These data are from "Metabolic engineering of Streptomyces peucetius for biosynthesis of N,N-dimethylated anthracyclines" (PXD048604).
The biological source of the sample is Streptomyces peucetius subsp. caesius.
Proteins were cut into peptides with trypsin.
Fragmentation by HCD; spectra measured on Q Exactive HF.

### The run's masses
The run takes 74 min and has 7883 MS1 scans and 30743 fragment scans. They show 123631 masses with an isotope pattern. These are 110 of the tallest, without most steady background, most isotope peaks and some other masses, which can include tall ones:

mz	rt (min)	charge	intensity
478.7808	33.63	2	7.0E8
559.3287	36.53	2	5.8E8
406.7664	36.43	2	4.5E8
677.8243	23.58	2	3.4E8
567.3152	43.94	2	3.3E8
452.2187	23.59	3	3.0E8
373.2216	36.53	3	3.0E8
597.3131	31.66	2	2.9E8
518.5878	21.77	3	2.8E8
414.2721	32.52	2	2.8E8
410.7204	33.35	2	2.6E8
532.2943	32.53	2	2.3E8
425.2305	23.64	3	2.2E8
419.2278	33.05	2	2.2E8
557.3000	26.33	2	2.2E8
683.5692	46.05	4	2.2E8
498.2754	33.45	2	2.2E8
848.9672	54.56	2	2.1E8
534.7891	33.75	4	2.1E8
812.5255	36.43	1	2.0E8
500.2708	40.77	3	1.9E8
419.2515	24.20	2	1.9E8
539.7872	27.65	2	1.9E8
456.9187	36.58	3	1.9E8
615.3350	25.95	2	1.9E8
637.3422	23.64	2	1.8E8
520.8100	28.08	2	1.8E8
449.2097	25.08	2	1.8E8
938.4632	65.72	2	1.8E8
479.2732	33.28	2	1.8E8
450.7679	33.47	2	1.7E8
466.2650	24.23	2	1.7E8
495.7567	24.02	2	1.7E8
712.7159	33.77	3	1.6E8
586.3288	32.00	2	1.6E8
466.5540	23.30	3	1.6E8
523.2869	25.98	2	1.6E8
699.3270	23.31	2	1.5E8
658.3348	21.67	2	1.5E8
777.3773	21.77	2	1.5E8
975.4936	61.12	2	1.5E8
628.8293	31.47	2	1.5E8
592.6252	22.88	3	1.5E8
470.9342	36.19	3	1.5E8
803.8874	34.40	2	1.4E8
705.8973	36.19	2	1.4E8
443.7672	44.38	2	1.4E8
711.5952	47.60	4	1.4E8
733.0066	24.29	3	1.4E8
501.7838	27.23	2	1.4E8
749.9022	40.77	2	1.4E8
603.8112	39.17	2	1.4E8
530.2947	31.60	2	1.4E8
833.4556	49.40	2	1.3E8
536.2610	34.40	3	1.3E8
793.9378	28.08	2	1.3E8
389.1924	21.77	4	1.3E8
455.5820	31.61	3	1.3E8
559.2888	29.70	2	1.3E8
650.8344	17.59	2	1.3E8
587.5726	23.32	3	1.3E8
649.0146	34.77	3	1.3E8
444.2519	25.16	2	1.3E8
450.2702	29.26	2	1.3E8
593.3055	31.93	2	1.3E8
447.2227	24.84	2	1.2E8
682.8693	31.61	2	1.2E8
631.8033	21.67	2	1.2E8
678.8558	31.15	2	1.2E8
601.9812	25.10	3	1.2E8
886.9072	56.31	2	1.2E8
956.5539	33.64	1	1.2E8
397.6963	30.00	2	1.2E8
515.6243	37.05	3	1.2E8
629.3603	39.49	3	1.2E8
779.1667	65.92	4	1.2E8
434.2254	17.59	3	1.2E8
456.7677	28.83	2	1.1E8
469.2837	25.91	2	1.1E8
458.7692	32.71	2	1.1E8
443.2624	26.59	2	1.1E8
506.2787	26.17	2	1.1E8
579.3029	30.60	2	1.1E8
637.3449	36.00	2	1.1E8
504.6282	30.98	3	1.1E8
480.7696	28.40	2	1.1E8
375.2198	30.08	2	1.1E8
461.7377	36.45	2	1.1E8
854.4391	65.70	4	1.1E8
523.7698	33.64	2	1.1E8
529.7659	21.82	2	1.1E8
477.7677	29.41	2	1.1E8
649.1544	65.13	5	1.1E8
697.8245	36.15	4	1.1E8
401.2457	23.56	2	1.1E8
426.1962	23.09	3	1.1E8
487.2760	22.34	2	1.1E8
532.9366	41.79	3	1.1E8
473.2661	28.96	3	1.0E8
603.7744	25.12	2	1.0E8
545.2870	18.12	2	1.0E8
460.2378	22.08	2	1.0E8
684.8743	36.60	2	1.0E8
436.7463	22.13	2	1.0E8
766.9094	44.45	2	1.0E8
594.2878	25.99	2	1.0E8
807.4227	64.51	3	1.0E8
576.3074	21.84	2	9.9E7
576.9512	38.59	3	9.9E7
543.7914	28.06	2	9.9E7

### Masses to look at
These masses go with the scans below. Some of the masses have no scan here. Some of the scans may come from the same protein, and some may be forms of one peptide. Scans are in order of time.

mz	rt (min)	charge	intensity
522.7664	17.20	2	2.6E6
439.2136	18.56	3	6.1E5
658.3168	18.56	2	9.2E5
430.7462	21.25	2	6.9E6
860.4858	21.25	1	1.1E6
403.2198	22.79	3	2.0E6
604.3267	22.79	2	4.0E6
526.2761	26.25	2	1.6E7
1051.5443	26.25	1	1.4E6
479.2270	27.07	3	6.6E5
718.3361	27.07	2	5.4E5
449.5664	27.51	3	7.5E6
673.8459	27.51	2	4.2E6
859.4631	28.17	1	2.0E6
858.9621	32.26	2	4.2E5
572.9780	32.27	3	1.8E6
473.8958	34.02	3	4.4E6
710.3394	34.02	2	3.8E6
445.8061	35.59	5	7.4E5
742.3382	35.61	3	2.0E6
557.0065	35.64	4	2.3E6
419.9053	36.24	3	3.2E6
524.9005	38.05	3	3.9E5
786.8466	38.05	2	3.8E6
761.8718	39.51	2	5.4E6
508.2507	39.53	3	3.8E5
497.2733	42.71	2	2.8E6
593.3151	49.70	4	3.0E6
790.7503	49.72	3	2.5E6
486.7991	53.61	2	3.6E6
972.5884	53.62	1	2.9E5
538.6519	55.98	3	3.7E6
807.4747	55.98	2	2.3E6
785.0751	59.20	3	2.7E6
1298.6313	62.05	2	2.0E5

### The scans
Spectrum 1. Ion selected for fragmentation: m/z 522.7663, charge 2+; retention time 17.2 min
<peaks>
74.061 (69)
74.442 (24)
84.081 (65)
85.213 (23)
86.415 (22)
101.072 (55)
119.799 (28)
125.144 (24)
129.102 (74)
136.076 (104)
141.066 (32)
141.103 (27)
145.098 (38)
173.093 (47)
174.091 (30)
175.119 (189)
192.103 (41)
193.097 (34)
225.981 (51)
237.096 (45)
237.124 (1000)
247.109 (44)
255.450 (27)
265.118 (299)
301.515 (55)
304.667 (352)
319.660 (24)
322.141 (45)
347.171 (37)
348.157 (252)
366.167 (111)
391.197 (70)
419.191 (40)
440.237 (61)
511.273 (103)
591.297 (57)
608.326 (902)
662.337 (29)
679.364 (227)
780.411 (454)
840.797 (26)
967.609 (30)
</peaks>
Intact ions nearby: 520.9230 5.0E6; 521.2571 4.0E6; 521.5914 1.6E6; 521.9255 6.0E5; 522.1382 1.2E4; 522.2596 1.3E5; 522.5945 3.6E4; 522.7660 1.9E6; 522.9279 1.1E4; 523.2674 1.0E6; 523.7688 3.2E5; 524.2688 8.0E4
Rank 1: TYTAPAGAHR
Probability correct: 99%
Interpreted peaks: 74.061 -> a1+, 136.076 -> imm(Y), 145.098 -> internal-TA-CO, 173.093 -> internal-TA, 175.119 -> y1+, 237.124 -> a2+, 247.109 -> b2-H2O+, 265.118 -> b2+, 304.667 -> y6++, 348.157 -> b3-H2O+, 366.167 -> b3+, 419.191 -> b4-H2O+, 440.237 -> y4+, 511.273 -> y5+, 591.297 -> y6-NH3+, 608.326 -> y6+, 662.337 -> y7-NH3+, 679.364 -> y7+, 780.411 -> y8+

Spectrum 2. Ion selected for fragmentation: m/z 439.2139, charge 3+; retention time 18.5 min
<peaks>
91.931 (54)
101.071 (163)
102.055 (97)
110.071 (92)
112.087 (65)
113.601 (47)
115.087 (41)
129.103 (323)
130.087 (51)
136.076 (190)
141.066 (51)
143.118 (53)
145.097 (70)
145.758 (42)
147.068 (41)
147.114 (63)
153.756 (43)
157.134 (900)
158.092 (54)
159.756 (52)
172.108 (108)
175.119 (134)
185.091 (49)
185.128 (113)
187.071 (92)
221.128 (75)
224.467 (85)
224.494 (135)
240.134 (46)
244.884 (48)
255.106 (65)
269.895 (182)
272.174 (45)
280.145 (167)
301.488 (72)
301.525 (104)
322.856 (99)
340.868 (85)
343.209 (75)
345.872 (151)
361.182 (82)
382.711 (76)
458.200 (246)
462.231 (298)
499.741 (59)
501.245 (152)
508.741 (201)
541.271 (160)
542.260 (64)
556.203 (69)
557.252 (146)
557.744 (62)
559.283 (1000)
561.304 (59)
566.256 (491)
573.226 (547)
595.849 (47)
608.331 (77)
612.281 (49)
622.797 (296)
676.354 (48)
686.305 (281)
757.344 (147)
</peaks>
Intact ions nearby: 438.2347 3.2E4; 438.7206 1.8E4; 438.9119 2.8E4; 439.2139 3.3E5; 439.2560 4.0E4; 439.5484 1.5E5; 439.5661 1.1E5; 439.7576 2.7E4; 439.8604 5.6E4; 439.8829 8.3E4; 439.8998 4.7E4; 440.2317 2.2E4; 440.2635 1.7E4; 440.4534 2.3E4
Rank 1: ALDRGEDPTREG
Probability correct: 99%
Interpreted peaks: 102.055 -> imm(E), 112.087 -> imm(R-NH3), 157.134 -> a2+, 185.128 -> b2+, 187.071 -> y2-H2O+, 280.145 -> y5++, 361.182 -> y3+, 458.200 -> internal-DRGE, 462.231 -> y4+, 499.741 -> y9-H2O++, 508.741 -> y9++, 541.271 -> y5-H2O+, 542.260 -> y5-NH3+, 557.252 -> y10-H2O++, 557.744 -> y10-NH3++, 559.283 -> y5+, 566.256 -> y10++, 612.281 -> b11-NH3++, 622.797 -> y11++, 757.344 -> b7+

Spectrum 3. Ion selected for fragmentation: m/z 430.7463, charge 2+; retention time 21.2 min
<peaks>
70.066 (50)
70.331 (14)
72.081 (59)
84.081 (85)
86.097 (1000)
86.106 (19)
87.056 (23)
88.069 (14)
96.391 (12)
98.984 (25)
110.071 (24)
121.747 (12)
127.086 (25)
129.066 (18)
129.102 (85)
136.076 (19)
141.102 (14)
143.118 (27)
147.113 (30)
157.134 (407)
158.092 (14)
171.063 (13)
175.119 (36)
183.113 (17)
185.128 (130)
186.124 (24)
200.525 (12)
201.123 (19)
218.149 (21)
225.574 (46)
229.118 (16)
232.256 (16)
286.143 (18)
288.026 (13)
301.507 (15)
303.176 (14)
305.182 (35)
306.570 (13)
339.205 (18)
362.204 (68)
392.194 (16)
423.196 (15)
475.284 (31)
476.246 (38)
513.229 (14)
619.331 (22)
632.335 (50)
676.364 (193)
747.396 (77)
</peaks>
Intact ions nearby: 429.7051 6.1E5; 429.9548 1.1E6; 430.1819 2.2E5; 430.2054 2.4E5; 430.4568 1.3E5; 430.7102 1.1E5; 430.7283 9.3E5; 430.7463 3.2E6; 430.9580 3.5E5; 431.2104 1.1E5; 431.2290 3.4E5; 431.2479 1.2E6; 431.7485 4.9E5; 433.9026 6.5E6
Rank 1: LAGGSLGSAK
Probability correct: 99%
Interpreted peaks: 84.081 -> imm(K-NH3), 86.097 -> imm(L/I), 129.066 -> internal-AG, 129.102 -> y1-H2O+, 147.113 -> y1+, 157.134 -> a2+, 185.128 -> b2+, 201.123 -> y2-NH3+, 218.149 -> y2+, 305.182 -> y3+, 362.204 -> y4+, 475.284 -> y5+, 619.331 -> y7+, 676.364 -> y8+, 747.396 -> y9+

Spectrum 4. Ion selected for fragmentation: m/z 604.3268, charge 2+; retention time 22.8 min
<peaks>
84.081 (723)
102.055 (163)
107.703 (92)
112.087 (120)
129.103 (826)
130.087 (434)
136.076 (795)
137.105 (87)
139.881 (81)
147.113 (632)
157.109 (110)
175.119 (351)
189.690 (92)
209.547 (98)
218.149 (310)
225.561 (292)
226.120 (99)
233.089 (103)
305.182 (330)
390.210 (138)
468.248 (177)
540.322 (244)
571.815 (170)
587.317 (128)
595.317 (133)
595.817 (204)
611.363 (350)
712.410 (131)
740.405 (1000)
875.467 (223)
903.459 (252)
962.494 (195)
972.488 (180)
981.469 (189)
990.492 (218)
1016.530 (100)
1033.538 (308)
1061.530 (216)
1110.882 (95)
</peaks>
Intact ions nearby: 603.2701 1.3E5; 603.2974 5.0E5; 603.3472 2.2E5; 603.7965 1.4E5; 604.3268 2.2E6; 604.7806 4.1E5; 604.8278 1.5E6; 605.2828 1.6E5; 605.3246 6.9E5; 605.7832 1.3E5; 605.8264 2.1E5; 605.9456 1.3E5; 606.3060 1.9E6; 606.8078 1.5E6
Rank 1: RAGIAAAEYSAK
Probability correct: 99%
Interpreted peaks: 84.081 -> imm(K-NH3), 102.055 -> imm(E), 112.087 -> imm(R-NH3), 129.103 -> y1-H2O+, 130.087 -> y1-NH3+, 136.076 -> imm(Y), 147.113 -> y1+, 218.149 -> y2+, 305.182 -> y3+, 468.248 -> y4+, 540.322 -> b6+, 595.317 -> precursor-H2O++, 595.817 -> precursor-NH3++, 611.363 -> b7+, 712.410 -> a8+, 740.405 -> b8+, 875.467 -> a9+, 903.459 -> b9+, 962.494 -> y10-H2O+, 972.488 -> b10-H2O+, 990.492 -> b10+, 1033.538 -> y11-H2O+, 1061.530 -> b11+

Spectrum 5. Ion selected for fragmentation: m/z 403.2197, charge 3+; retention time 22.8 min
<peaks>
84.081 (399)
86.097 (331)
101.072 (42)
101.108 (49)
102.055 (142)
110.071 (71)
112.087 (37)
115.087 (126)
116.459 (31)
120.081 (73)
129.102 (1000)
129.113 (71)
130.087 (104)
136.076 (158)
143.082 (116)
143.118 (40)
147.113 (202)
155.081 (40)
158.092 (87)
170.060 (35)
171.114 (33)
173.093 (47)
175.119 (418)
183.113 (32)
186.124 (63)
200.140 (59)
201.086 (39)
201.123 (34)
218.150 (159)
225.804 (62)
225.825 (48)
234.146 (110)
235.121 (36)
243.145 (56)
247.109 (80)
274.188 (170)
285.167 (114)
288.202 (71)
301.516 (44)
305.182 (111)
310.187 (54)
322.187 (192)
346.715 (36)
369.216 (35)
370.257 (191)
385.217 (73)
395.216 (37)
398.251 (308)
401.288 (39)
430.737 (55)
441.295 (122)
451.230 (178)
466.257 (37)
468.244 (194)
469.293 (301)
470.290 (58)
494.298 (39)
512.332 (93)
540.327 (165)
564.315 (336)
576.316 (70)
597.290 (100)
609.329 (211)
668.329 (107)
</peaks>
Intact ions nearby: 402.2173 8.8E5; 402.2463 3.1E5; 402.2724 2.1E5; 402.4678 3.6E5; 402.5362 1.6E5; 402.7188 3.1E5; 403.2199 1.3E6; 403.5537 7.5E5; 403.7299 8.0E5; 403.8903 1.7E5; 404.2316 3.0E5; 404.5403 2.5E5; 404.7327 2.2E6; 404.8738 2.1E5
Same neutral mass as scan 4, at another charge and at about the same time. The peaks in common include that scan's b6+, y1+, y2+, y3+ and y4+.
Rank 1: RAGIAAAEYSAK
Probability correct: 99%
Interpreted peaks: 84.081 -> imm(K-NH3), 86.097 -> imm(L/I), 101.108 -> imm(K), 102.055 -> imm(E), 112.087 -> imm(R-NH3), 129.102 -> y1-H2O+, 129.113 -> a1+, 130.087 -> y1-NH3+, 136.076 -> imm(Y), 147.113 -> y1+, 200.140 -> y2-H2O+, 201.123 -> y2-NH3+, 218.150 -> y2+, 285.167 -> b3+, 305.182 -> y3+, 370.257 -> a4+, 398.251 -> b4+, 441.295 -> a5+, 468.244 -> y4+, 469.293 -> b5+, 512.332 -> a6+, 540.327 -> b6+, 597.290 -> y5+, 668.329 -> y6+

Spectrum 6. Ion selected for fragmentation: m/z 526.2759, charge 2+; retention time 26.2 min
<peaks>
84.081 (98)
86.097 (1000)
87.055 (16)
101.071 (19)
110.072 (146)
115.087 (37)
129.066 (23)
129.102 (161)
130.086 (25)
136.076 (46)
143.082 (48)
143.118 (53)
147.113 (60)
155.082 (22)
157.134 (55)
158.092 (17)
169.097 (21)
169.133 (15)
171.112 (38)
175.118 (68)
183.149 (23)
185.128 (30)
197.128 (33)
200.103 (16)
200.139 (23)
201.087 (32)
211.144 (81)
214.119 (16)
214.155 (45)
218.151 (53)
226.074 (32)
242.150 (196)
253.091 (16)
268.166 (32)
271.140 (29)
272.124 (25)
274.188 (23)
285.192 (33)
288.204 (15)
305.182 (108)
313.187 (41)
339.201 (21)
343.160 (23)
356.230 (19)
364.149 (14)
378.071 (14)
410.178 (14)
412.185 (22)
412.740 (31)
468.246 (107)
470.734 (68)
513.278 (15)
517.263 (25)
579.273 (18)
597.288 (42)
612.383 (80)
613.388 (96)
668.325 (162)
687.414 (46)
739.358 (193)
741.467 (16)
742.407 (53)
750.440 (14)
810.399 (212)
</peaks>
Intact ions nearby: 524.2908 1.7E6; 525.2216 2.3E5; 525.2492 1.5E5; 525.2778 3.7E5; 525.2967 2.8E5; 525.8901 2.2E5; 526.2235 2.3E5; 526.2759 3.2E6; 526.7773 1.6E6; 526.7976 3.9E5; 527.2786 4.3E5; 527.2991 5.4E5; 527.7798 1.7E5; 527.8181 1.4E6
Against scan 5, this peptide measures about 156.10 Da lighter. Shared peaks include scan 5's y1+, y2+, y3+, y4+, y5+ and y6+. Moved by the same mass: scan 5's b3+ to 129.066 (b2+ here), b4+ to 242.150 (b3+ here), b5+ to 313.187 (b4+ here).
Rank 1: AGIAAAEYSAK
Probability correct: 99%
Interpreted peaks: 84.081 -> imm(K-NH3), 86.097 -> imm(L/I), 101.071 -> a2+, 115.087 -> internal-AA-CO, 129.066 -> b2+, 129.102 -> y1-H2O+, 130.086 -> y1-NH3+, 136.076 -> imm(Y), 143.082 -> internal-AA, 143.118 -> internal-GI-CO, 147.113 -> y1+, 157.134 -> internal-IA-CO, 171.112 -> internal-GI, 185.128 -> internal-IA, 200.139 -> y2-H2O+, 201.087 -> internal-AE, 214.119 -> internal-AAA, 214.155 -> a3+, 218.151 -> y2+, 242.150 -> b3+, 272.124 -> internal-AAE, 285.192 -> a4+, 305.182 -> y3+, 313.187 -> b4+, 343.160 -> internal-AAAE, 364.149 -> internal-AEY, 468.246 -> y4+, 579.273 -> y5-H2O+, 597.288 -> y5+, 668.325 -> y6+, 739.358 -> y7+, 810.399 -> y8+

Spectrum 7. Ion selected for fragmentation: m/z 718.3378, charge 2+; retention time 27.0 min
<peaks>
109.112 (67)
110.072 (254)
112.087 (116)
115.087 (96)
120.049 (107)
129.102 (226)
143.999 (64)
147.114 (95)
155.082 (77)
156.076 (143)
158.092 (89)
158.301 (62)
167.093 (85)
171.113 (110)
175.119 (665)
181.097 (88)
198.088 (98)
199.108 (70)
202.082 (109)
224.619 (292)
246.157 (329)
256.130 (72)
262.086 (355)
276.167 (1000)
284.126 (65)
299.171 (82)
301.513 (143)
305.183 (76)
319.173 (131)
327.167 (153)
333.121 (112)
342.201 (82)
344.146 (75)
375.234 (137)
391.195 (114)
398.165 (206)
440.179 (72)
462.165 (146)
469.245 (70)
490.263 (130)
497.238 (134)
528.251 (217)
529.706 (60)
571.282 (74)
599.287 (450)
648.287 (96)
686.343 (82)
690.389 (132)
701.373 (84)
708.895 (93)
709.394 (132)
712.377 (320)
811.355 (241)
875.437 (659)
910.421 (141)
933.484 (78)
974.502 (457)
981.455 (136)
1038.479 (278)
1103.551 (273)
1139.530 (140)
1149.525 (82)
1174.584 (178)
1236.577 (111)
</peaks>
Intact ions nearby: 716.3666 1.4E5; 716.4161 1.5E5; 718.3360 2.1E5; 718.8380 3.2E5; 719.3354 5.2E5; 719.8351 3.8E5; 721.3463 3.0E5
Rank 1: GGM[Oxidation]AEVYLAHDTR
Probability correct: 99%
Interpreted peaks: 110.072 -> imm(H), 112.087 -> imm(R-NH3), 158.092 -> y1-NH3+, 175.119 -> y1+, 198.088 -> b3-CH4SO+, 262.086 -> b3+, 276.167 -> y2+, 333.121 -> b4+, 391.195 -> y3+, 398.165 -> b5-CH4SO+, 462.165 -> b5+, 497.238 -> b6-CH4SO+, 528.251 -> y4+, 599.287 -> y5+, 712.377 -> y6+, 875.437 -> y7+, 974.502 -> y8+, 1103.551 -> y9+, 1174.584 -> y10+

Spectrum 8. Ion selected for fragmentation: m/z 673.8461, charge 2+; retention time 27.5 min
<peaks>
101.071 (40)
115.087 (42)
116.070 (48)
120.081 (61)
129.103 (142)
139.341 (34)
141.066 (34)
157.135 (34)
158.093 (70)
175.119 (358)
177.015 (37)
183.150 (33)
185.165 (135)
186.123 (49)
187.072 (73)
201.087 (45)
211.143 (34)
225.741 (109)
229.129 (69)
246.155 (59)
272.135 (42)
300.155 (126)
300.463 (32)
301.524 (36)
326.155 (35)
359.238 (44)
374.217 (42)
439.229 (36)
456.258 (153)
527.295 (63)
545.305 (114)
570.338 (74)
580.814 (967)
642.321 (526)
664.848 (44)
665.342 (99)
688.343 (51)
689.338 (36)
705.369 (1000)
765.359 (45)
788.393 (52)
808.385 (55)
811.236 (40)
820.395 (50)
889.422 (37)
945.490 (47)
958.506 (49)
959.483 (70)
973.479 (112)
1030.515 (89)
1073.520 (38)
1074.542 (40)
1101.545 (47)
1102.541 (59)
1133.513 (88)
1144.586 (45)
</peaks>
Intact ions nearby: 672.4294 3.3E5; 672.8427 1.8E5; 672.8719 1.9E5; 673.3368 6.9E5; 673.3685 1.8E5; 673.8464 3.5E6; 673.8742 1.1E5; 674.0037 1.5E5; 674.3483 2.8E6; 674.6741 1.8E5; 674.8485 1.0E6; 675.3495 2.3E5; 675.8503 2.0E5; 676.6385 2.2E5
Rank 1: ADLARDPSFQAR
Probability correct: 99%
Interpreted peaks: 101.071 -> imm(Q), 120.081 -> imm(F), 158.093 -> y1-NH3+, 175.119 -> y1+, 187.072 -> b2+, 229.129 -> y2-NH3+, 246.155 -> y2+, 272.135 -> internal-RD, 300.155 -> b3+, 374.217 -> y3+, 456.258 -> internal-DLAR, 527.295 -> b5+, 580.814 -> y10++, 642.321 -> b6+, 664.848 -> precursor-H2O++, 665.342 -> precursor-NH3++, 688.343 -> y6-NH3+, 705.369 -> y6+, 808.385 -> b8-H2O+, 820.395 -> y7+, 959.483 -> y8-NH3+, 973.479 -> b9+, 1030.515 -> y9-NH3+, 1101.545 -> b10+, 1102.541 -> b10+ M+1

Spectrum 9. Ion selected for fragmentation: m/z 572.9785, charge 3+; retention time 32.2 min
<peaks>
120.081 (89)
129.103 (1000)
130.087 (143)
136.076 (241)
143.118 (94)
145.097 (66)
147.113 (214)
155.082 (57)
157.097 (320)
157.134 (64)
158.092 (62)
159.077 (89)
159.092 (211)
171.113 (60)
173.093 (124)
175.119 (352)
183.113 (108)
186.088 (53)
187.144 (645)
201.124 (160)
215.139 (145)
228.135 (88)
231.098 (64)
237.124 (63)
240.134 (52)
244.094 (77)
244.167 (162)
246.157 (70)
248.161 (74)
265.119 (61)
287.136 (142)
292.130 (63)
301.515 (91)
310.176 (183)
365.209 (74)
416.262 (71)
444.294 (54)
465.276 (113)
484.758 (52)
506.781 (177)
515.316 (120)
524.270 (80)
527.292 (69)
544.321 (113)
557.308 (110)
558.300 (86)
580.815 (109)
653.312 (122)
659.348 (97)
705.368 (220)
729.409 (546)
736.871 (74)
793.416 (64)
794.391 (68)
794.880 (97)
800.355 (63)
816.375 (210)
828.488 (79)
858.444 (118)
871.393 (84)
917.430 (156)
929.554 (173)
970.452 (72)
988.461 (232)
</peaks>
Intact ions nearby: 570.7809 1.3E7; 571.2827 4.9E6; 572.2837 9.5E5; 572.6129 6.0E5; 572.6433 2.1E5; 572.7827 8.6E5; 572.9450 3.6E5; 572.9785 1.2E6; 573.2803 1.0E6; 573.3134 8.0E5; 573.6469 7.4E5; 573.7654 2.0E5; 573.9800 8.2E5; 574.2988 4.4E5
Compared with scan 8, this peptide measures about 370.24 Da heavier. Shared peaks include scan 8's y1+, y2+, y6+ and y10++. Moved by the same mass: scan 8's b2+ to 557.308 (b5+ here).
Rank 1: TLRADLARDPSFQAR
Probability correct: 90%
Interpreted peaks: 120.081 -> imm(F), 158.092 -> y1-NH3+, 175.119 -> y1+, 187.144 -> a2+, 215.139 -> b2+, 246.157 -> y2+, 506.781 -> b9++, 524.270 -> y9++, 557.308 -> b5+, 580.815 -> y10++, 705.368 -> y6+

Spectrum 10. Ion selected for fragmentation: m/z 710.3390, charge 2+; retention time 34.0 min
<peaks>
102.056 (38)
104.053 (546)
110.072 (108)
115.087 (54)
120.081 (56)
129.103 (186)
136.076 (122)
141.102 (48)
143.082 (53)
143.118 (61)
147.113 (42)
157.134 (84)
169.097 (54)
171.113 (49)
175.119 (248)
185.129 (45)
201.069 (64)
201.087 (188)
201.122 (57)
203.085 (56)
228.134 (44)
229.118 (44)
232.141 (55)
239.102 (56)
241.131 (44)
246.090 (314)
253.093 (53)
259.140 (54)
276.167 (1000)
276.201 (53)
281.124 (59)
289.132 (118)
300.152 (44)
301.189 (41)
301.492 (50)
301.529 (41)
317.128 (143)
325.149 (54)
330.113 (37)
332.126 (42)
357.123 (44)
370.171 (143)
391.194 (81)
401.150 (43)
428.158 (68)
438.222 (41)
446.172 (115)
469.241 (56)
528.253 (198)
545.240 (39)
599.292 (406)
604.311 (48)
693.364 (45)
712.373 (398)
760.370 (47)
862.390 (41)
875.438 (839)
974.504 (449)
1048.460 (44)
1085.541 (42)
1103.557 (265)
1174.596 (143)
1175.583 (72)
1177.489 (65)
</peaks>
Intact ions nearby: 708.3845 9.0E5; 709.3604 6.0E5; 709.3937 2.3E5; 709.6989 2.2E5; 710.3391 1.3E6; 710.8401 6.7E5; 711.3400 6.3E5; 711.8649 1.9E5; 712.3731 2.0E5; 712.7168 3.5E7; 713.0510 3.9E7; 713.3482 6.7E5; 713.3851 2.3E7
Against scan 7, the neutral mass is about 16.00 Da lighter. The peaks in common include that scan's y3+, y4+, y5+, y6+, y7+, y8+, y9+ and y10+. Shifted by that mass: scan 7's b3+ to 246.090, b4+ to 317.128, b5+ to 446.172.
Rank 1: GGMAEVYLAHDTR
Probability correct: 99%
Interpreted peaks: 102.056 -> imm(E), 104.053 -> imm(M), 110.072 -> imm(H), 136.076 -> imm(Y), 157.134 -> internal-LA-CO, 175.119 -> y1+, 185.129 -> internal-LA, 201.087 -> internal-AE, 201.122 -> internal-EV-CO, 203.085 -> internal-MA, 229.118 -> internal-EV, 246.090 -> b3+, 253.093 -> internal-HD, 259.140 -> y2-NH3+, 276.167 -> y2+, 289.132 -> a4+, 317.128 -> b4+, 332.126 -> internal-MAE, 391.194 -> y3+, 428.158 -> b5-H2O+, 438.222 -> y7++, 446.172 -> b5+, 528.253 -> y4+, 545.240 -> b6+, 599.292 -> y5+, 712.373 -> y6+, 875.438 -> y7+, 974.504 -> y8+, 1085.541 -> y9-H2O+, 1103.557 -> y9+, 1174.596 -> y10+

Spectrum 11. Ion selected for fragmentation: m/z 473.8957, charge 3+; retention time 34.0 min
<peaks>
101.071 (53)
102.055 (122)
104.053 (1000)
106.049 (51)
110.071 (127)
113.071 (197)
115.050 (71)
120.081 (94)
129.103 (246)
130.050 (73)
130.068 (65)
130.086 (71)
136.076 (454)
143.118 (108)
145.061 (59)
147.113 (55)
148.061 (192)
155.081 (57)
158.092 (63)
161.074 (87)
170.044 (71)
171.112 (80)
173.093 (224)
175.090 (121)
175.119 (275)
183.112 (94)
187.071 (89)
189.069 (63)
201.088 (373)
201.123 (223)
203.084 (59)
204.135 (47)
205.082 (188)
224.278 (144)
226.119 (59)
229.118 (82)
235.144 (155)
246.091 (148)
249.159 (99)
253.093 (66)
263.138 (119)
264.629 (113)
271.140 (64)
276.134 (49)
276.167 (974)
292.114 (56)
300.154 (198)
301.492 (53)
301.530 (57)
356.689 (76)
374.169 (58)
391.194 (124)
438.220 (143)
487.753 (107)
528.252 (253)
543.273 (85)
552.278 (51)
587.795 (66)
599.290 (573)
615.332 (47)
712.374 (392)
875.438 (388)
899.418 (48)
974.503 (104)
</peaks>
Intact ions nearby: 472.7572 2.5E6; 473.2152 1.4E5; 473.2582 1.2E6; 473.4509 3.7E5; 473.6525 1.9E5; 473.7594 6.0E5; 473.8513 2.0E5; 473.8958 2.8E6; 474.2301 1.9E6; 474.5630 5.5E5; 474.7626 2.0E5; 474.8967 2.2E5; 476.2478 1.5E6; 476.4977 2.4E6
The same neutral mass as scan 10, at another charge and at about the same time. Recurring here: that scan's y2+, y3+, y4+, y5+, y6+, y7+, y7++ and y8+.
Rank 1: GGMAEVYLAHDTR
Probability correct: 99%
Interpreted peaks: 102.055 -> imm(E), 104.053 -> imm(M), 110.071 -> imm(H), 115.050 -> b2+, 136.076 -> imm(Y), 158.092 -> y1-NH3+, 161.074 -> internal-GM-CO, 173.093 -> internal-AE-CO, 175.090 -> internal-MA-CO, 175.119 -> y1+, 189.069 -> internal-GM, 201.088 -> internal-AE, 201.123 -> internal-EV-CO, 203.084 -> internal-MA, 229.118 -> internal-EV, 235.144 -> internal-VY-CO, 246.091 -> b3+, 253.093 -> internal-HD, 263.138 -> internal-VY, 264.629 -> y4++, 276.167 -> y2+, 300.154 -> internal-AEV, 356.689 -> y6++, 374.169 -> y3-NH3+, 391.194 -> y3+, 438.220 -> y7++, 487.753 -> y8++, 528.252 -> y4+, 543.273 -> y9-H2O++, 552.278 -> y9++, 587.795 -> y10++, 599.290 -> y5+, 712.374 -> y6+, 875.438 -> y7+, 974.503 -> y8+

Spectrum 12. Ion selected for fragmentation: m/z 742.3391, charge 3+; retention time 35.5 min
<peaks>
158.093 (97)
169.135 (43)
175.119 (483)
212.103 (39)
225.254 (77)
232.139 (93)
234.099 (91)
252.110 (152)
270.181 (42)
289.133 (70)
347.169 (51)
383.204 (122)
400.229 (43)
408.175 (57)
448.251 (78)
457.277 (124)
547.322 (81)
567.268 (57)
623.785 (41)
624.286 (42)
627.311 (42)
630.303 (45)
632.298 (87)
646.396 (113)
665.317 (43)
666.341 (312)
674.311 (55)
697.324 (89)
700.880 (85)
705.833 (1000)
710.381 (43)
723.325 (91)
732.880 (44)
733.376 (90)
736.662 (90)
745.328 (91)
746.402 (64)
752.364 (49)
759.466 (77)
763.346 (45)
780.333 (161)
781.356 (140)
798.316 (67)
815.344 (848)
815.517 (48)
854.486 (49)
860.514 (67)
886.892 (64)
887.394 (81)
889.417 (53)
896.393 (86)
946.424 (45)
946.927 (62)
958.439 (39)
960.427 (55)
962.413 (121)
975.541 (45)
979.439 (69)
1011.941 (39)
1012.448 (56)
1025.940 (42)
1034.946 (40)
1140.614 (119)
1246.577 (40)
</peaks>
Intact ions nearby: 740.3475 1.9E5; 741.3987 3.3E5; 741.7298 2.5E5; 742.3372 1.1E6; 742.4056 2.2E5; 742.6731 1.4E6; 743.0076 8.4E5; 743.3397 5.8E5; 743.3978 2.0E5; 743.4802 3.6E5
Rank 1: GGHYREDFPNRDDVNFMR
Probability correct: 99%
Interpreted peaks: 158.093 -> y1-NH3+, 175.119 -> y1+, 212.103 -> internal-PN, 234.099 -> b3-H2O+, 252.110 -> b3+, 289.133 -> y2-NH3+, 408.175 -> b7++, 567.268 -> y4+, 623.785 -> y10-NH3++, 624.286 -> y10-NH3++ M+1, 632.298 -> y10++, 666.341 -> y5+, 697.324 -> y11-NH3++, 705.833 -> y11++, 723.325 -> y17+++, 736.662 -> precursor-NH3+++, 763.346 -> y12++, 780.333 -> b13++, 798.316 -> b7-NH3+, 815.344 -> b7+, 886.892 -> b15++, 887.394 -> b15++ M+1, 896.393 -> y7+, 960.427 -> b16++, 962.413 -> b8+, 1025.940 -> b17++

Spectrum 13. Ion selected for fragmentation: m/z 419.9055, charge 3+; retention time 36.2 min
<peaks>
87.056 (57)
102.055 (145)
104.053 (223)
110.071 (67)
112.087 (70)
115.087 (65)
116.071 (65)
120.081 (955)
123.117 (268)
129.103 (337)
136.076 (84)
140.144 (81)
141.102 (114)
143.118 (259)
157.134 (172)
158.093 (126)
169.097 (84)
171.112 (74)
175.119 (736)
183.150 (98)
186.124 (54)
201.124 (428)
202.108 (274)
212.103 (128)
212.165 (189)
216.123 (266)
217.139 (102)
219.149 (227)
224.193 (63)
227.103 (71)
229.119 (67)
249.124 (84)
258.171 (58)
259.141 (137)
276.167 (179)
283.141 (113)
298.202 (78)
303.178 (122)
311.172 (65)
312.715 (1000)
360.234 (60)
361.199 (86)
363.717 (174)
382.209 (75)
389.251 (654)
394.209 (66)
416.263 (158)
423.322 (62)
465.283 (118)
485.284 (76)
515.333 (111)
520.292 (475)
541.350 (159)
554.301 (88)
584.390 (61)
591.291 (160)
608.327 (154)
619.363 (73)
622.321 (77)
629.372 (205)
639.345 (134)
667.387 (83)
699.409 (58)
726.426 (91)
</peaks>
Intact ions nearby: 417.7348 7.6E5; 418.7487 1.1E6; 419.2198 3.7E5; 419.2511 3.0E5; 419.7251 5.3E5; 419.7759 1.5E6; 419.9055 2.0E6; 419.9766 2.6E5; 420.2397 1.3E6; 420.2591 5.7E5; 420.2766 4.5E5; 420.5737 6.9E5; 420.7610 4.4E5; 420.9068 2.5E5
Rank 1: DIKPANVMLTR
Probability correct: 99%
Interpreted peaks: 87.056 -> imm(N), 104.053 -> imm(M), 112.087 -> imm(R-NH3), 158.093 -> y1-NH3+, 175.119 -> y1+, 186.124 -> y3-H2O++, 201.124 -> a2+, 229.119 -> b2+, 259.141 -> y2-NH3+, 276.167 -> y2+, 283.141 -> internal-PAN, 311.172 -> b6-H2O++, 361.199 -> b7-NH3++, 382.209 -> internal-PANV, 389.251 -> y3+, 394.209 -> y7-NH3++, 520.292 -> y4+, 619.363 -> y5+, 622.321 -> b6-NH3+, 639.345 -> b6+

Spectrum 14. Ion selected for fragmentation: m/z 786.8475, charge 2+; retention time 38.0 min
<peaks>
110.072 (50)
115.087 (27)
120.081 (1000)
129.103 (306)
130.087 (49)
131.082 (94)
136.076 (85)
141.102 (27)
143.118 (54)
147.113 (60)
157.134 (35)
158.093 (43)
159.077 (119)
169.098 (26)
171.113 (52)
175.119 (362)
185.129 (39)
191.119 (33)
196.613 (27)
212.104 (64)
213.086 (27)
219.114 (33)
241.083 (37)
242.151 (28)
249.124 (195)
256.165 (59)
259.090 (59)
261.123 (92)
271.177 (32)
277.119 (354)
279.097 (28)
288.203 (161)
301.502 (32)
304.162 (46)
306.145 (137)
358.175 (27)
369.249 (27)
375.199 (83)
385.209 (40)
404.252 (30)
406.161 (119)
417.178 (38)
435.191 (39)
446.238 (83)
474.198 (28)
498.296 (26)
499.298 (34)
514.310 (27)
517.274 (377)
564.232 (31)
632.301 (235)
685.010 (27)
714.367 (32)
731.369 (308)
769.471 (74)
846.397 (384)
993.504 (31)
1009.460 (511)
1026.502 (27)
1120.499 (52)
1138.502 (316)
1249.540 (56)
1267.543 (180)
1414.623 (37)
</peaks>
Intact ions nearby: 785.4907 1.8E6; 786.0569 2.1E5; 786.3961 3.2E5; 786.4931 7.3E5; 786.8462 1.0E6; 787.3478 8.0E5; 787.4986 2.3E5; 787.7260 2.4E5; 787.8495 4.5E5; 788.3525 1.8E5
Rank 1: SAFEEYDVDAAAER
Probability correct: 99%
Interpreted peaks: 120.081 -> imm(F), 131.082 -> a2+, 136.076 -> imm(Y), 158.093 -> y1-NH3+, 159.077 -> b2+, 175.119 -> y1+, 191.119 -> internal-AF-CO, 219.114 -> internal-AF, 249.124 -> internal-FE-CO, 277.119 -> internal-FE, 279.097 -> internal-YD, 304.162 -> y2+, 306.145 -> b3+, 358.175 -> y3-NH3+, 375.199 -> y3+, 406.161 -> internal-FEE, 417.178 -> b4-H2O+, 435.191 -> b4+, 446.238 -> y4+, 517.274 -> y5+, 564.232 -> b5+, 632.301 -> y6+, 731.369 -> y7+, 846.397 -> y8+, 1009.460 -> y9+, 1120.499 -> y10-H2O+, 1138.502 -> y10+, 1249.540 -> y11-H2O+, 1267.543 -> y11+, 1414.623 -> y12+

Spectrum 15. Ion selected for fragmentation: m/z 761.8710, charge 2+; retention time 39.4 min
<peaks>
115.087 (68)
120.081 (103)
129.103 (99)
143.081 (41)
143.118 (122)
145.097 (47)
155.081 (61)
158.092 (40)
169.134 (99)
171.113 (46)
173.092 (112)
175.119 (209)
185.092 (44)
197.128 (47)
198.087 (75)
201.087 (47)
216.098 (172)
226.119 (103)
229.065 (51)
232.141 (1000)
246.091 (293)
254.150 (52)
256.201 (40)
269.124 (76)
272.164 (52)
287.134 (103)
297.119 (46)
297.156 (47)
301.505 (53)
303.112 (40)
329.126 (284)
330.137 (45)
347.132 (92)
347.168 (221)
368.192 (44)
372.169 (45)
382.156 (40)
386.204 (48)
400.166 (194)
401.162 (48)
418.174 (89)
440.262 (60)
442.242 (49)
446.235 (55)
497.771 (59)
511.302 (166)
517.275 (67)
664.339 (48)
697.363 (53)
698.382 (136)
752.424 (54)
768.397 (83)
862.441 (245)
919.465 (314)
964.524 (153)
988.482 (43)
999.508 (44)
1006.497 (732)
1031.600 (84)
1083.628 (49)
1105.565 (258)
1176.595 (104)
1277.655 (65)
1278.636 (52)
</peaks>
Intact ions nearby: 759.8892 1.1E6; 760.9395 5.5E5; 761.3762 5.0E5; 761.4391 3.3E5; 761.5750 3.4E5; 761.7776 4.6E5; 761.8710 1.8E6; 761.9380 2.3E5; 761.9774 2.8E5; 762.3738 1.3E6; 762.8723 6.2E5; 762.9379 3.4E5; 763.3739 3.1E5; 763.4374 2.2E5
Rank 1: MNTAVSGPTFAVN[Deamidated]GR
Probability correct: 99%
Interpreted peaks: 120.081 -> imm(F), 143.118 -> internal-AV-CO, 145.097 -> internal-TA-CO, 155.081 -> internal-GP, 158.092 -> y1-NH3+, 171.113 -> internal-AV, 173.092 -> internal-TA, 175.119 -> y1+, 198.087 -> internal-NT-H2O, 216.098 -> internal-NT, 229.065 -> b2-NH3+, 232.141 -> y2+, 246.091 -> b2+, 269.124 -> internal-NTA-H2O, 287.134 -> internal-NTA, 329.126 -> b3-H2O+, 330.137 -> y3-NH3+, 347.132 -> b3+, 347.168 -> y3+, 386.204 -> internal-NTAV, 400.166 -> b4-H2O+, 418.174 -> b4+, 446.235 -> y4+, 517.275 -> y5+, 664.339 -> y6+, 862.441 -> y8+, 919.465 -> y9+, 988.482 -> y10-H2O+, 1006.497 -> y10+, 1105.565 -> y11+, 1277.655 -> y13+

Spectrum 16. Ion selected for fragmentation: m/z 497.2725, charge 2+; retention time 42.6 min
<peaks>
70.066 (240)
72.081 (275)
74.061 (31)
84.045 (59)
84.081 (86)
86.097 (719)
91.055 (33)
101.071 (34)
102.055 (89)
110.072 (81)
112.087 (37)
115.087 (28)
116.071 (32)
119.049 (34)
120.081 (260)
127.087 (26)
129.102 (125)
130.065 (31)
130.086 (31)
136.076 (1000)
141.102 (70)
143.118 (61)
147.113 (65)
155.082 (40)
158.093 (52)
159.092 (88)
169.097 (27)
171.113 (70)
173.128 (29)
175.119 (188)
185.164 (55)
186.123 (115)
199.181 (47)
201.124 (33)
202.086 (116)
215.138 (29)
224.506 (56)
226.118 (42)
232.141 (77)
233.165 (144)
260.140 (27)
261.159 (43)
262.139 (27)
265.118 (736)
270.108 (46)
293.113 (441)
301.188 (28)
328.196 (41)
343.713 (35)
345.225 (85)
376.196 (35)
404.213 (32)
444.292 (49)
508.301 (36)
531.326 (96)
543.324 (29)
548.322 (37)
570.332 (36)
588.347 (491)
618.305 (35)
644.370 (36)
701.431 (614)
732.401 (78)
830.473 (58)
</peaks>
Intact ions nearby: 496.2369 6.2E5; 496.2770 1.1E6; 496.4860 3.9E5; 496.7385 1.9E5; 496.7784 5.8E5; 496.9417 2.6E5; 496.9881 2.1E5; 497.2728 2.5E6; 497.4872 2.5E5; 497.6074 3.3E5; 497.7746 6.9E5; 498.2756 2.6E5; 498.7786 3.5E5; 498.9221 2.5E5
Rank 1: YELGSVLGR
Probability correct: 99%
Interpreted peaks: 72.081 -> imm(V), 84.045 -> imm(E-H2O), 86.097 -> imm(L/I), 102.055 -> imm(E), 112.087 -> imm(R-NH3), 136.076 -> imm(Y), 143.118 -> internal-LG-CO, 158.093 -> y1-NH3+, 171.113 -> internal-LG, 175.119 -> y1+, 232.141 -> y2+, 265.118 -> a2+, 293.113 -> b2+, 328.196 -> y3-NH3+, 345.225 -> y3+, 444.292 -> y4+, 531.326 -> y5+, 570.332 -> y6-H2O+, 588.347 -> y6+, 701.431 -> y7+, 830.473 -> y8+

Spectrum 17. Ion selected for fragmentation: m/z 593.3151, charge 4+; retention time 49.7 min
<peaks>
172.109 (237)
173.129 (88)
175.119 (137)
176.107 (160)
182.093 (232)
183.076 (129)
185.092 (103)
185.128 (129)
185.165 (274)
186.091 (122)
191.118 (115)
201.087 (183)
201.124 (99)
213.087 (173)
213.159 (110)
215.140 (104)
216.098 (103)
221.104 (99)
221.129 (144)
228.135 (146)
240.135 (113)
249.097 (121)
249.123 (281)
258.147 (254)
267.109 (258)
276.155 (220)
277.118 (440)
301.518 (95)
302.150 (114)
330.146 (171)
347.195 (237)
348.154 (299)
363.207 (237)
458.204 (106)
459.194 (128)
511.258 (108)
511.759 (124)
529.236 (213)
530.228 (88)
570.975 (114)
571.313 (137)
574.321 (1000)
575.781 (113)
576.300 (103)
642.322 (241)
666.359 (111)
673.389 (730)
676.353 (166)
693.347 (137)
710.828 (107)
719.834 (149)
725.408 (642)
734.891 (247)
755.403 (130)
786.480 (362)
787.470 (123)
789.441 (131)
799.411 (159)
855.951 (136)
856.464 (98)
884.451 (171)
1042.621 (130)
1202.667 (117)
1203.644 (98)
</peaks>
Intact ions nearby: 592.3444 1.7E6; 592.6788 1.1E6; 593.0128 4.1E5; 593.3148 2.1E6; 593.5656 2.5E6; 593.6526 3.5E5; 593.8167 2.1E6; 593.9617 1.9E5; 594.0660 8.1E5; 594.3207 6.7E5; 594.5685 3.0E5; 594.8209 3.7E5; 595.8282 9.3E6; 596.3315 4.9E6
Rank 1: QAFEALLEHESGGSKLVGGLAEK
Probability correct: 90%
Interpreted peaks: 172.109 -> a2+, 182.093 -> b2-H2O+, 183.076 -> b2-NH3+, 185.128 -> internal-AL, 185.165 -> internal-LV-CO, 201.087 -> internal-EA, 213.159 -> internal-LV, 228.135 -> internal-GGL, 249.097 -> internal-EH-H2O, 249.123 -> internal-FE-CO, 258.147 -> y2-H2O+, 267.109 -> internal-EH, 276.155 -> y2+, 277.118 -> internal-FE, 330.146 -> b3-NH3+, 347.195 -> y3+, 348.154 -> internal-AFE, 458.204 -> b4-H2O+, 459.194 -> b4-NH3+, 511.258 -> b9-H2O++, 511.759 -> b9-NH3++, 529.236 -> b5-H2O+, 530.228 -> b5-NH3+, 570.975 -> y17+++, 571.313 -> y17+++ M+1, 574.321 -> y6+, 575.781 -> b10-H2O++, 642.322 -> b6-H2O+, 666.359 -> y14++, 673.389 -> y7+, 719.834 -> b14-H2O++, 734.891 -> y15++, 755.403 -> b7-H2O+, 786.480 -> y8+, 799.411 -> y16++, 855.951 -> y17++, 884.451 -> b8-H2O+, 1202.667 -> y13+

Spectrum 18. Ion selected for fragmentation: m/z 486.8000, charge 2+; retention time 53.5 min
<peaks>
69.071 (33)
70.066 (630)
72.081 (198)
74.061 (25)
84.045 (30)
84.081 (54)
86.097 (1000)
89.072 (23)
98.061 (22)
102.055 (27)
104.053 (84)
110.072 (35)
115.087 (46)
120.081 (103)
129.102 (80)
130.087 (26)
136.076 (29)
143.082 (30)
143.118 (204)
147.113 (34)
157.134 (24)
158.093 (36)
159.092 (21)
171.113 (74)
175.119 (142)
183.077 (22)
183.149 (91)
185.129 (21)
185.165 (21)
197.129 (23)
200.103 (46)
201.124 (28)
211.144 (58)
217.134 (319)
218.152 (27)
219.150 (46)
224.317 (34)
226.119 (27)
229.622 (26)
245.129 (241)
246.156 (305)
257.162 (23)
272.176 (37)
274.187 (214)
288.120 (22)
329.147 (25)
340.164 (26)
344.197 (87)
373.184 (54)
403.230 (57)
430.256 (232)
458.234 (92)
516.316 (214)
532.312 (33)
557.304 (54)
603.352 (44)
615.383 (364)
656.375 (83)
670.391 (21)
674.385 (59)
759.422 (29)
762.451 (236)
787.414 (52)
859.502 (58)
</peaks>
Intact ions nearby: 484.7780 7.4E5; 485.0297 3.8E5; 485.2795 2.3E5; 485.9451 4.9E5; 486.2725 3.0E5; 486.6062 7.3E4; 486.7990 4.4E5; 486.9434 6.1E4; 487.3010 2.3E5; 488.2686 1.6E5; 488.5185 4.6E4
Rank 1: IPFVIEVR
Probability correct: 99%
Interpreted peaks: 70.066 -> imm(P), 72.081 -> imm(V), 84.045 -> imm(E-H2O), 86.097 -> imm(L/I), 102.055 -> imm(E), 120.081 -> imm(F), 158.093 -> y1-NH3+, 175.119 -> y1+, 183.149 -> a2+, 211.144 -> b2+, 217.134 -> internal-PF-CO, 245.129 -> internal-PF, 257.162 -> y2-NH3+, 274.187 -> y2+, 344.197 -> internal-PFV, 403.230 -> y3+, 430.256 -> y7++, 516.316 -> y4+, 615.383 -> y5+, 762.451 -> y6+, 859.502 -> y7+

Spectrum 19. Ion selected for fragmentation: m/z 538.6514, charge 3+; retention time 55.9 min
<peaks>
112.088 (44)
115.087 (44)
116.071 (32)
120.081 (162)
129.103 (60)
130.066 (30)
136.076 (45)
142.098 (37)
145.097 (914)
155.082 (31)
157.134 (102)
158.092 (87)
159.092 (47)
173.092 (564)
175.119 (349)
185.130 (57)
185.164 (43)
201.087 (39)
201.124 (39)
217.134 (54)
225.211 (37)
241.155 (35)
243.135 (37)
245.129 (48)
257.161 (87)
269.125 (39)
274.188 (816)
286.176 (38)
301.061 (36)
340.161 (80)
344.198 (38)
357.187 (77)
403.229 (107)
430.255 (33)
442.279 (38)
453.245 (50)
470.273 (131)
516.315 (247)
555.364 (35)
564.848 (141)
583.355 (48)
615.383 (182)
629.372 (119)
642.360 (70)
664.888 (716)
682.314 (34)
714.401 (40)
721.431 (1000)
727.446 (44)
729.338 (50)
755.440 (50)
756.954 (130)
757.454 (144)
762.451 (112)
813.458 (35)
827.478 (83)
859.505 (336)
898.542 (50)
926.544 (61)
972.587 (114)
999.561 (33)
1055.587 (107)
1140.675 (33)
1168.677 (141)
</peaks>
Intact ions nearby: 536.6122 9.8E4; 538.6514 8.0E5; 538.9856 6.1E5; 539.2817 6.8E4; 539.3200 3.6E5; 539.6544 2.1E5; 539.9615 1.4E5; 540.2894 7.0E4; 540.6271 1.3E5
Relative to scan 18, this peptide measures about 641.35 Da heavier. Recurring here: that scan's y1+, y2+, y3+, y4+, y5+, y6+, y7+ and y7++.
Rank 1: TAIAERIPFVIEVR
Probability correct: 99%
Interpreted peaks: 112.088 -> imm(R-NH3), 120.081 -> imm(F), 145.097 -> a2+, 155.082 -> b2-H2O+, 157.134 -> internal-AI-CO, 158.092 -> y1-NH3+, 173.092 -> b2+, 175.119 -> y1+, 185.130 -> internal-AI, 201.087 -> internal-AE, 217.134 -> internal-PF-CO, 243.135 -> internal-IE, 245.129 -> internal-PF, 257.161 -> y2-NH3+, 274.188 -> y2+, 286.176 -> b3+, 344.198 -> internal-PFV, 357.187 -> internal-AER, 403.229 -> y3+, 430.255 -> y7++, 470.273 -> internal-IAER, 516.315 -> y4+, 564.848 -> y9++, 615.383 -> y5+, 629.372 -> y10++, 642.360 -> b6+, 664.888 -> y11++, 721.431 -> y12++, 727.446 -> a7+, 755.440 -> b7+, 756.954 -> y13++, 757.454 -> y13++ M+1, 762.451 -> y6+, 859.505 -> y7+, 972.587 -> y8+, 999.561 -> b9+

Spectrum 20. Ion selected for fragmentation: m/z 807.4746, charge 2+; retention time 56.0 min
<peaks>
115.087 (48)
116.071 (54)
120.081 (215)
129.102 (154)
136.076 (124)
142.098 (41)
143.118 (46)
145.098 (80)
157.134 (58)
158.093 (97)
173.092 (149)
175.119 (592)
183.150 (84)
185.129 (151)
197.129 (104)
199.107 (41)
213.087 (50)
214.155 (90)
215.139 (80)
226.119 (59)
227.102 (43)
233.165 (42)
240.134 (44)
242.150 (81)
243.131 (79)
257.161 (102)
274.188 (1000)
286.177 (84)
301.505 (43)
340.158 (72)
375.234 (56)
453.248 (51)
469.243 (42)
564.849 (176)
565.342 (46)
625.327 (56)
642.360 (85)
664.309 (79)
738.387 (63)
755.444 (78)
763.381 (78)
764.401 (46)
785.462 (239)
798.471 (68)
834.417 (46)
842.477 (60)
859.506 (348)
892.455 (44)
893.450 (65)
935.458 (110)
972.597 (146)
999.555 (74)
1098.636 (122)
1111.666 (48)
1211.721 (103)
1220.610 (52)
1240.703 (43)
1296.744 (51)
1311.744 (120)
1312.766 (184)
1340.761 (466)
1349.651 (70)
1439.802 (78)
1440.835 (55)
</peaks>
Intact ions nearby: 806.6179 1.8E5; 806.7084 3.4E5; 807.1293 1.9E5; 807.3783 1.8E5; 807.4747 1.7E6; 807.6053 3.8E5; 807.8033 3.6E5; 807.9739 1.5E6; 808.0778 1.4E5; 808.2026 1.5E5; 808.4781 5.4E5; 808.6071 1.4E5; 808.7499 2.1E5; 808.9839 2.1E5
Same neutral mass as scan 19, at another charge and at about the same time. Recurring here: that scan's b6+, b7+, b9+, y1+, y2+, y7+, y8+ and y9++.
Rank 1: TAIAERIPFVIEVR
Probability correct: 99%
Interpreted peaks: 120.081 -> imm(F), 145.098 -> a2+, 157.134 -> internal-AI-CO, 158.093 -> y1-NH3+, 173.092 -> b2+, 175.119 -> y1+, 185.129 -> internal-AI, 257.161 -> y2-NH3+, 274.188 -> y2+, 286.177 -> b3+, 564.849 -> y9++, 625.327 -> b6-NH3+, 642.360 -> b6+, 755.444 -> b7+, 798.471 -> precursor-H2O++, 842.477 -> y7-NH3+, 859.506 -> y7+, 972.597 -> y8+, 999.555 -> b9+, 1098.636 -> b10+, 1111.666 -> y9-NH3+, 1211.721 -> b11+, 1240.703 -> y10-NH3+, 1311.744 -> y11-NH3+, 1312.766 -> a12+, 1340.761 -> b12+

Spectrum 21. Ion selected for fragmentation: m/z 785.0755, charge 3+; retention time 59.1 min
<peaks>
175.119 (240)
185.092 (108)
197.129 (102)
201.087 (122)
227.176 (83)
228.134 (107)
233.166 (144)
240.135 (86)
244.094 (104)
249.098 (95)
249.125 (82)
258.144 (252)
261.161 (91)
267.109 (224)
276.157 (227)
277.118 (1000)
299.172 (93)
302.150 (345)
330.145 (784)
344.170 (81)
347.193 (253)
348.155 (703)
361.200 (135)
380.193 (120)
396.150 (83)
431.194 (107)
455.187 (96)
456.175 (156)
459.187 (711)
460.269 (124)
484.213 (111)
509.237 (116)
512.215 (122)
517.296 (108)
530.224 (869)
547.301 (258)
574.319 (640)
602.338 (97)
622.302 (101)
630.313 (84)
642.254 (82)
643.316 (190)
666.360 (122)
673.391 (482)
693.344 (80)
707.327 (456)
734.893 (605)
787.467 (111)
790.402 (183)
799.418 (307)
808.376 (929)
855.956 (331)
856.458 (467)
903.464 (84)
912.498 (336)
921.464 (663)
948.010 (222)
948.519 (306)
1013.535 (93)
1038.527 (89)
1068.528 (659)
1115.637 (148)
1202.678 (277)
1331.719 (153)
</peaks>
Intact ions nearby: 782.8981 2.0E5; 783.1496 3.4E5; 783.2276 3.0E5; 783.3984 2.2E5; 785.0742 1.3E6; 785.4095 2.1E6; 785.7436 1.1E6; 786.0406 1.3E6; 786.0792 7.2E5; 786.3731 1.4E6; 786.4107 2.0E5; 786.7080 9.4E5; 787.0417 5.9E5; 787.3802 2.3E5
Relative to scan 17, this peptide measures about 17.03 Da lighter. The peaks in common include scan 17's y3+, y6+, y7+, y13+, y14++, y15++, y16++ and y17++.
Rank 1: [Gln->pyro-Glu]-QAFEALLEHESGGSKLVGGLAEK
Probability correct: 99%
Interpreted peaks: 201.087 -> internal-EA, 227.176 -> internal-LL, 228.134 -> internal-GGL, 249.098 -> internal-EH-H2O, 249.125 -> internal-FE-CO, 258.144 -> y2-H2O+, 267.109 -> internal-EH, 276.157 -> y2+, 277.118 -> internal-FE, 299.172 -> internal-GGLA, 302.150 -> a3+, 330.145 -> b3+, 347.193 -> y3+, 348.155 -> internal-AFE, 380.193 -> internal-LEH, 396.150 -> internal-EHE, 431.194 -> a4+, 459.187 -> b4+, 460.269 -> y4+, 509.237 -> internal-LEHE, 512.215 -> b5-H2O+, 517.296 -> y5+, 530.224 -> b5+, 574.319 -> y6+, 643.316 -> b6+, 666.360 -> y14++, 673.391 -> y7+, 734.893 -> y15++, 790.402 -> y16-H2O++, 799.418 -> y16++, 855.956 -> y17++, 856.458 -> y17++ M+1, 912.498 -> y18++, 948.010 -> y19++, 948.519 -> y19++ M+1, 1115.637 -> y12+, 1202.678 -> y13+, 1331.719 -> y14+
Likely interfering peptide: QTNEWKDGESLFLTC[Carbamidomethyl]SVWR [z=3] - 175.119 -> y1+, 361.200 -> y2+, 547.301 -> y4+, 707.327 -> y5+, 808.376 -> y6+, 921.464 -> y7+, 1068.528 -> y8+

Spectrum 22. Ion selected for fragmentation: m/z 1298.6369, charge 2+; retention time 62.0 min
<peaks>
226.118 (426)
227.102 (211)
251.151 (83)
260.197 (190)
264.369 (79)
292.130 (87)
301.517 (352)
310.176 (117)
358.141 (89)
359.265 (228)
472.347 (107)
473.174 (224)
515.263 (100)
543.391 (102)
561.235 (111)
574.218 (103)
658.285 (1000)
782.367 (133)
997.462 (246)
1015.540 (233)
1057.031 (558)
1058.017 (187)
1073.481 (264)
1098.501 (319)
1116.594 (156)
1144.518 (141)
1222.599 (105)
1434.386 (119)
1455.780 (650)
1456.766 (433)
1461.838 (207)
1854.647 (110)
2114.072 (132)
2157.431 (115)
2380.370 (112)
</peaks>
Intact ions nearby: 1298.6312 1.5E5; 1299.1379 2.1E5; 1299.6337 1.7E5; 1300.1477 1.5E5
Rank 1: EEPQPPSNFDPEITPEMDAIVLK
Probability correct: 90%
Interpreted peaks: 260.197 -> y2+, 358.141 -> internal-PEM, 359.265 -> y3+, 472.347 -> y4+, 543.391 -> y5+, 658.285 -> internal-PPSNFD, 1015.540 -> y9+, 1057.031 -> y19++, 1116.594 -> y10+, 1455.780 -> y13+

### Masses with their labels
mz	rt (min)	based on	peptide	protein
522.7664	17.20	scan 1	TYTAPAGAHR	S8 family serine peptidase (A0ABY6I573)
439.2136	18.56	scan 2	ALDRGEDPTREG	-
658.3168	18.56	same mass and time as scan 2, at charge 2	ALDRGEDPTREG	-
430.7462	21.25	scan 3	LAGGSLGSAK	S8 family serine peptidase (A0ABY6I573)
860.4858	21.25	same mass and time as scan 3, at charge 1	LAGGSLGSAK	S8 family serine peptidase (A0ABY6I573)
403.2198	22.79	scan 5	RAGIAAAEYSAK	sdhA
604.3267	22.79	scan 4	RAGIAAAEYSAK	sdhA
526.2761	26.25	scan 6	AGIAAAEYSAK	sdhA
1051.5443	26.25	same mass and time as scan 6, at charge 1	AGIAAAEYSAK	sdhA
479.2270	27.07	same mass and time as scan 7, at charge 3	GGM[Oxidation]AEVYLAHDTR	pknB
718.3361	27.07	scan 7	GGM[Oxidation]AEVYLAHDTR	pknB
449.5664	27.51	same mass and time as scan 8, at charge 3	ADLARDPSFQAR	pknB
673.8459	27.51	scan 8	ADLARDPSFQAR	pknB
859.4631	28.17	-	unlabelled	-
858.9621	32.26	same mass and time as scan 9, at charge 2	TLRADLARDPSFQAR	pknB
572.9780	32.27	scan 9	TLRADLARDPSFQAR	pknB
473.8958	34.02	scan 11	GGMAEVYLAHDTR	pknB
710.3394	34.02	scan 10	GGMAEVYLAHDTR	pknB
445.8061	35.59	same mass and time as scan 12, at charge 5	GGHYREDFPNRDDVNFMR	sdhA
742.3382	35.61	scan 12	GGHYREDFPNRDDVNFMR	sdhA
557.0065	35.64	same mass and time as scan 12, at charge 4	GGHYREDFPNRDDVNFMR	sdhA
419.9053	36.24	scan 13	DIKPANVMLTR	pknB
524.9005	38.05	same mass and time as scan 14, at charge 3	SAFEEYDVDAAAER	-
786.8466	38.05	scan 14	SAFEEYDVDAAAER	-
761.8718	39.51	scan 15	MNTAVSGPTFAVN[Deamidated]GR	S8 family serine peptidase (A0ABY6I573)
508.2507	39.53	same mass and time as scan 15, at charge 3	MNTAVSGPTFAVN[Deamidated]GR	S8 family serine peptidase (A0ABY6I573)
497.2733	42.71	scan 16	YELGSVLGR	pknB
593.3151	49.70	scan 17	QAFEALLEHESGGSKLVGGLAEK	-
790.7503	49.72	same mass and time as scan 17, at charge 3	QAFEALLEHESGGSKLVGGLAEK	-
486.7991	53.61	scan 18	IPFVIEVR	S8 family serine peptidase (A0ABY6I573)
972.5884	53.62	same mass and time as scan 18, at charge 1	IPFVIEVR	S8 family serine peptidase (A0ABY6I573)
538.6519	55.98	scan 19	TAIAERIPFVIEVR	S8 family serine peptidase (A0ABY6I573)
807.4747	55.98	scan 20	TAIAERIPFVIEVR	S8 family serine peptidase (A0ABY6I573)
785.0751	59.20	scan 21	[Gln->pyro-Glu]-QAFEALLEHESGGSKLVGGLAEK	-
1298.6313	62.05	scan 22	EEPQPPSNFDPEITPEMDAIVLK	pknB

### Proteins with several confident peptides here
- Scans 1, 3, 15, 18, 19 and 20: 5 peptides of S8 family serine peptidase (OGH68_12015, A0ABY6I573). These scans cover residues 261-285, 359-372 and 938-947 of its 1109 residues.
- Scans 4, 5, 6 and 12: 3 peptides of Succinate dehydrogenase flavoprotein subunit (sdhA, A0ABY6ICP4). These scans cover residues 409-420 and 532-549 of its 584 residues.
- Scans 7, 8, 9, 10, 11, 13, 16 and 22: 6 peptides of non-specific serine/threonine protein kinase (pknB, A0ABY6I8Q2). These scans cover residues 11-32, 41-55, 138-148 and 231-253 of its 665 residues.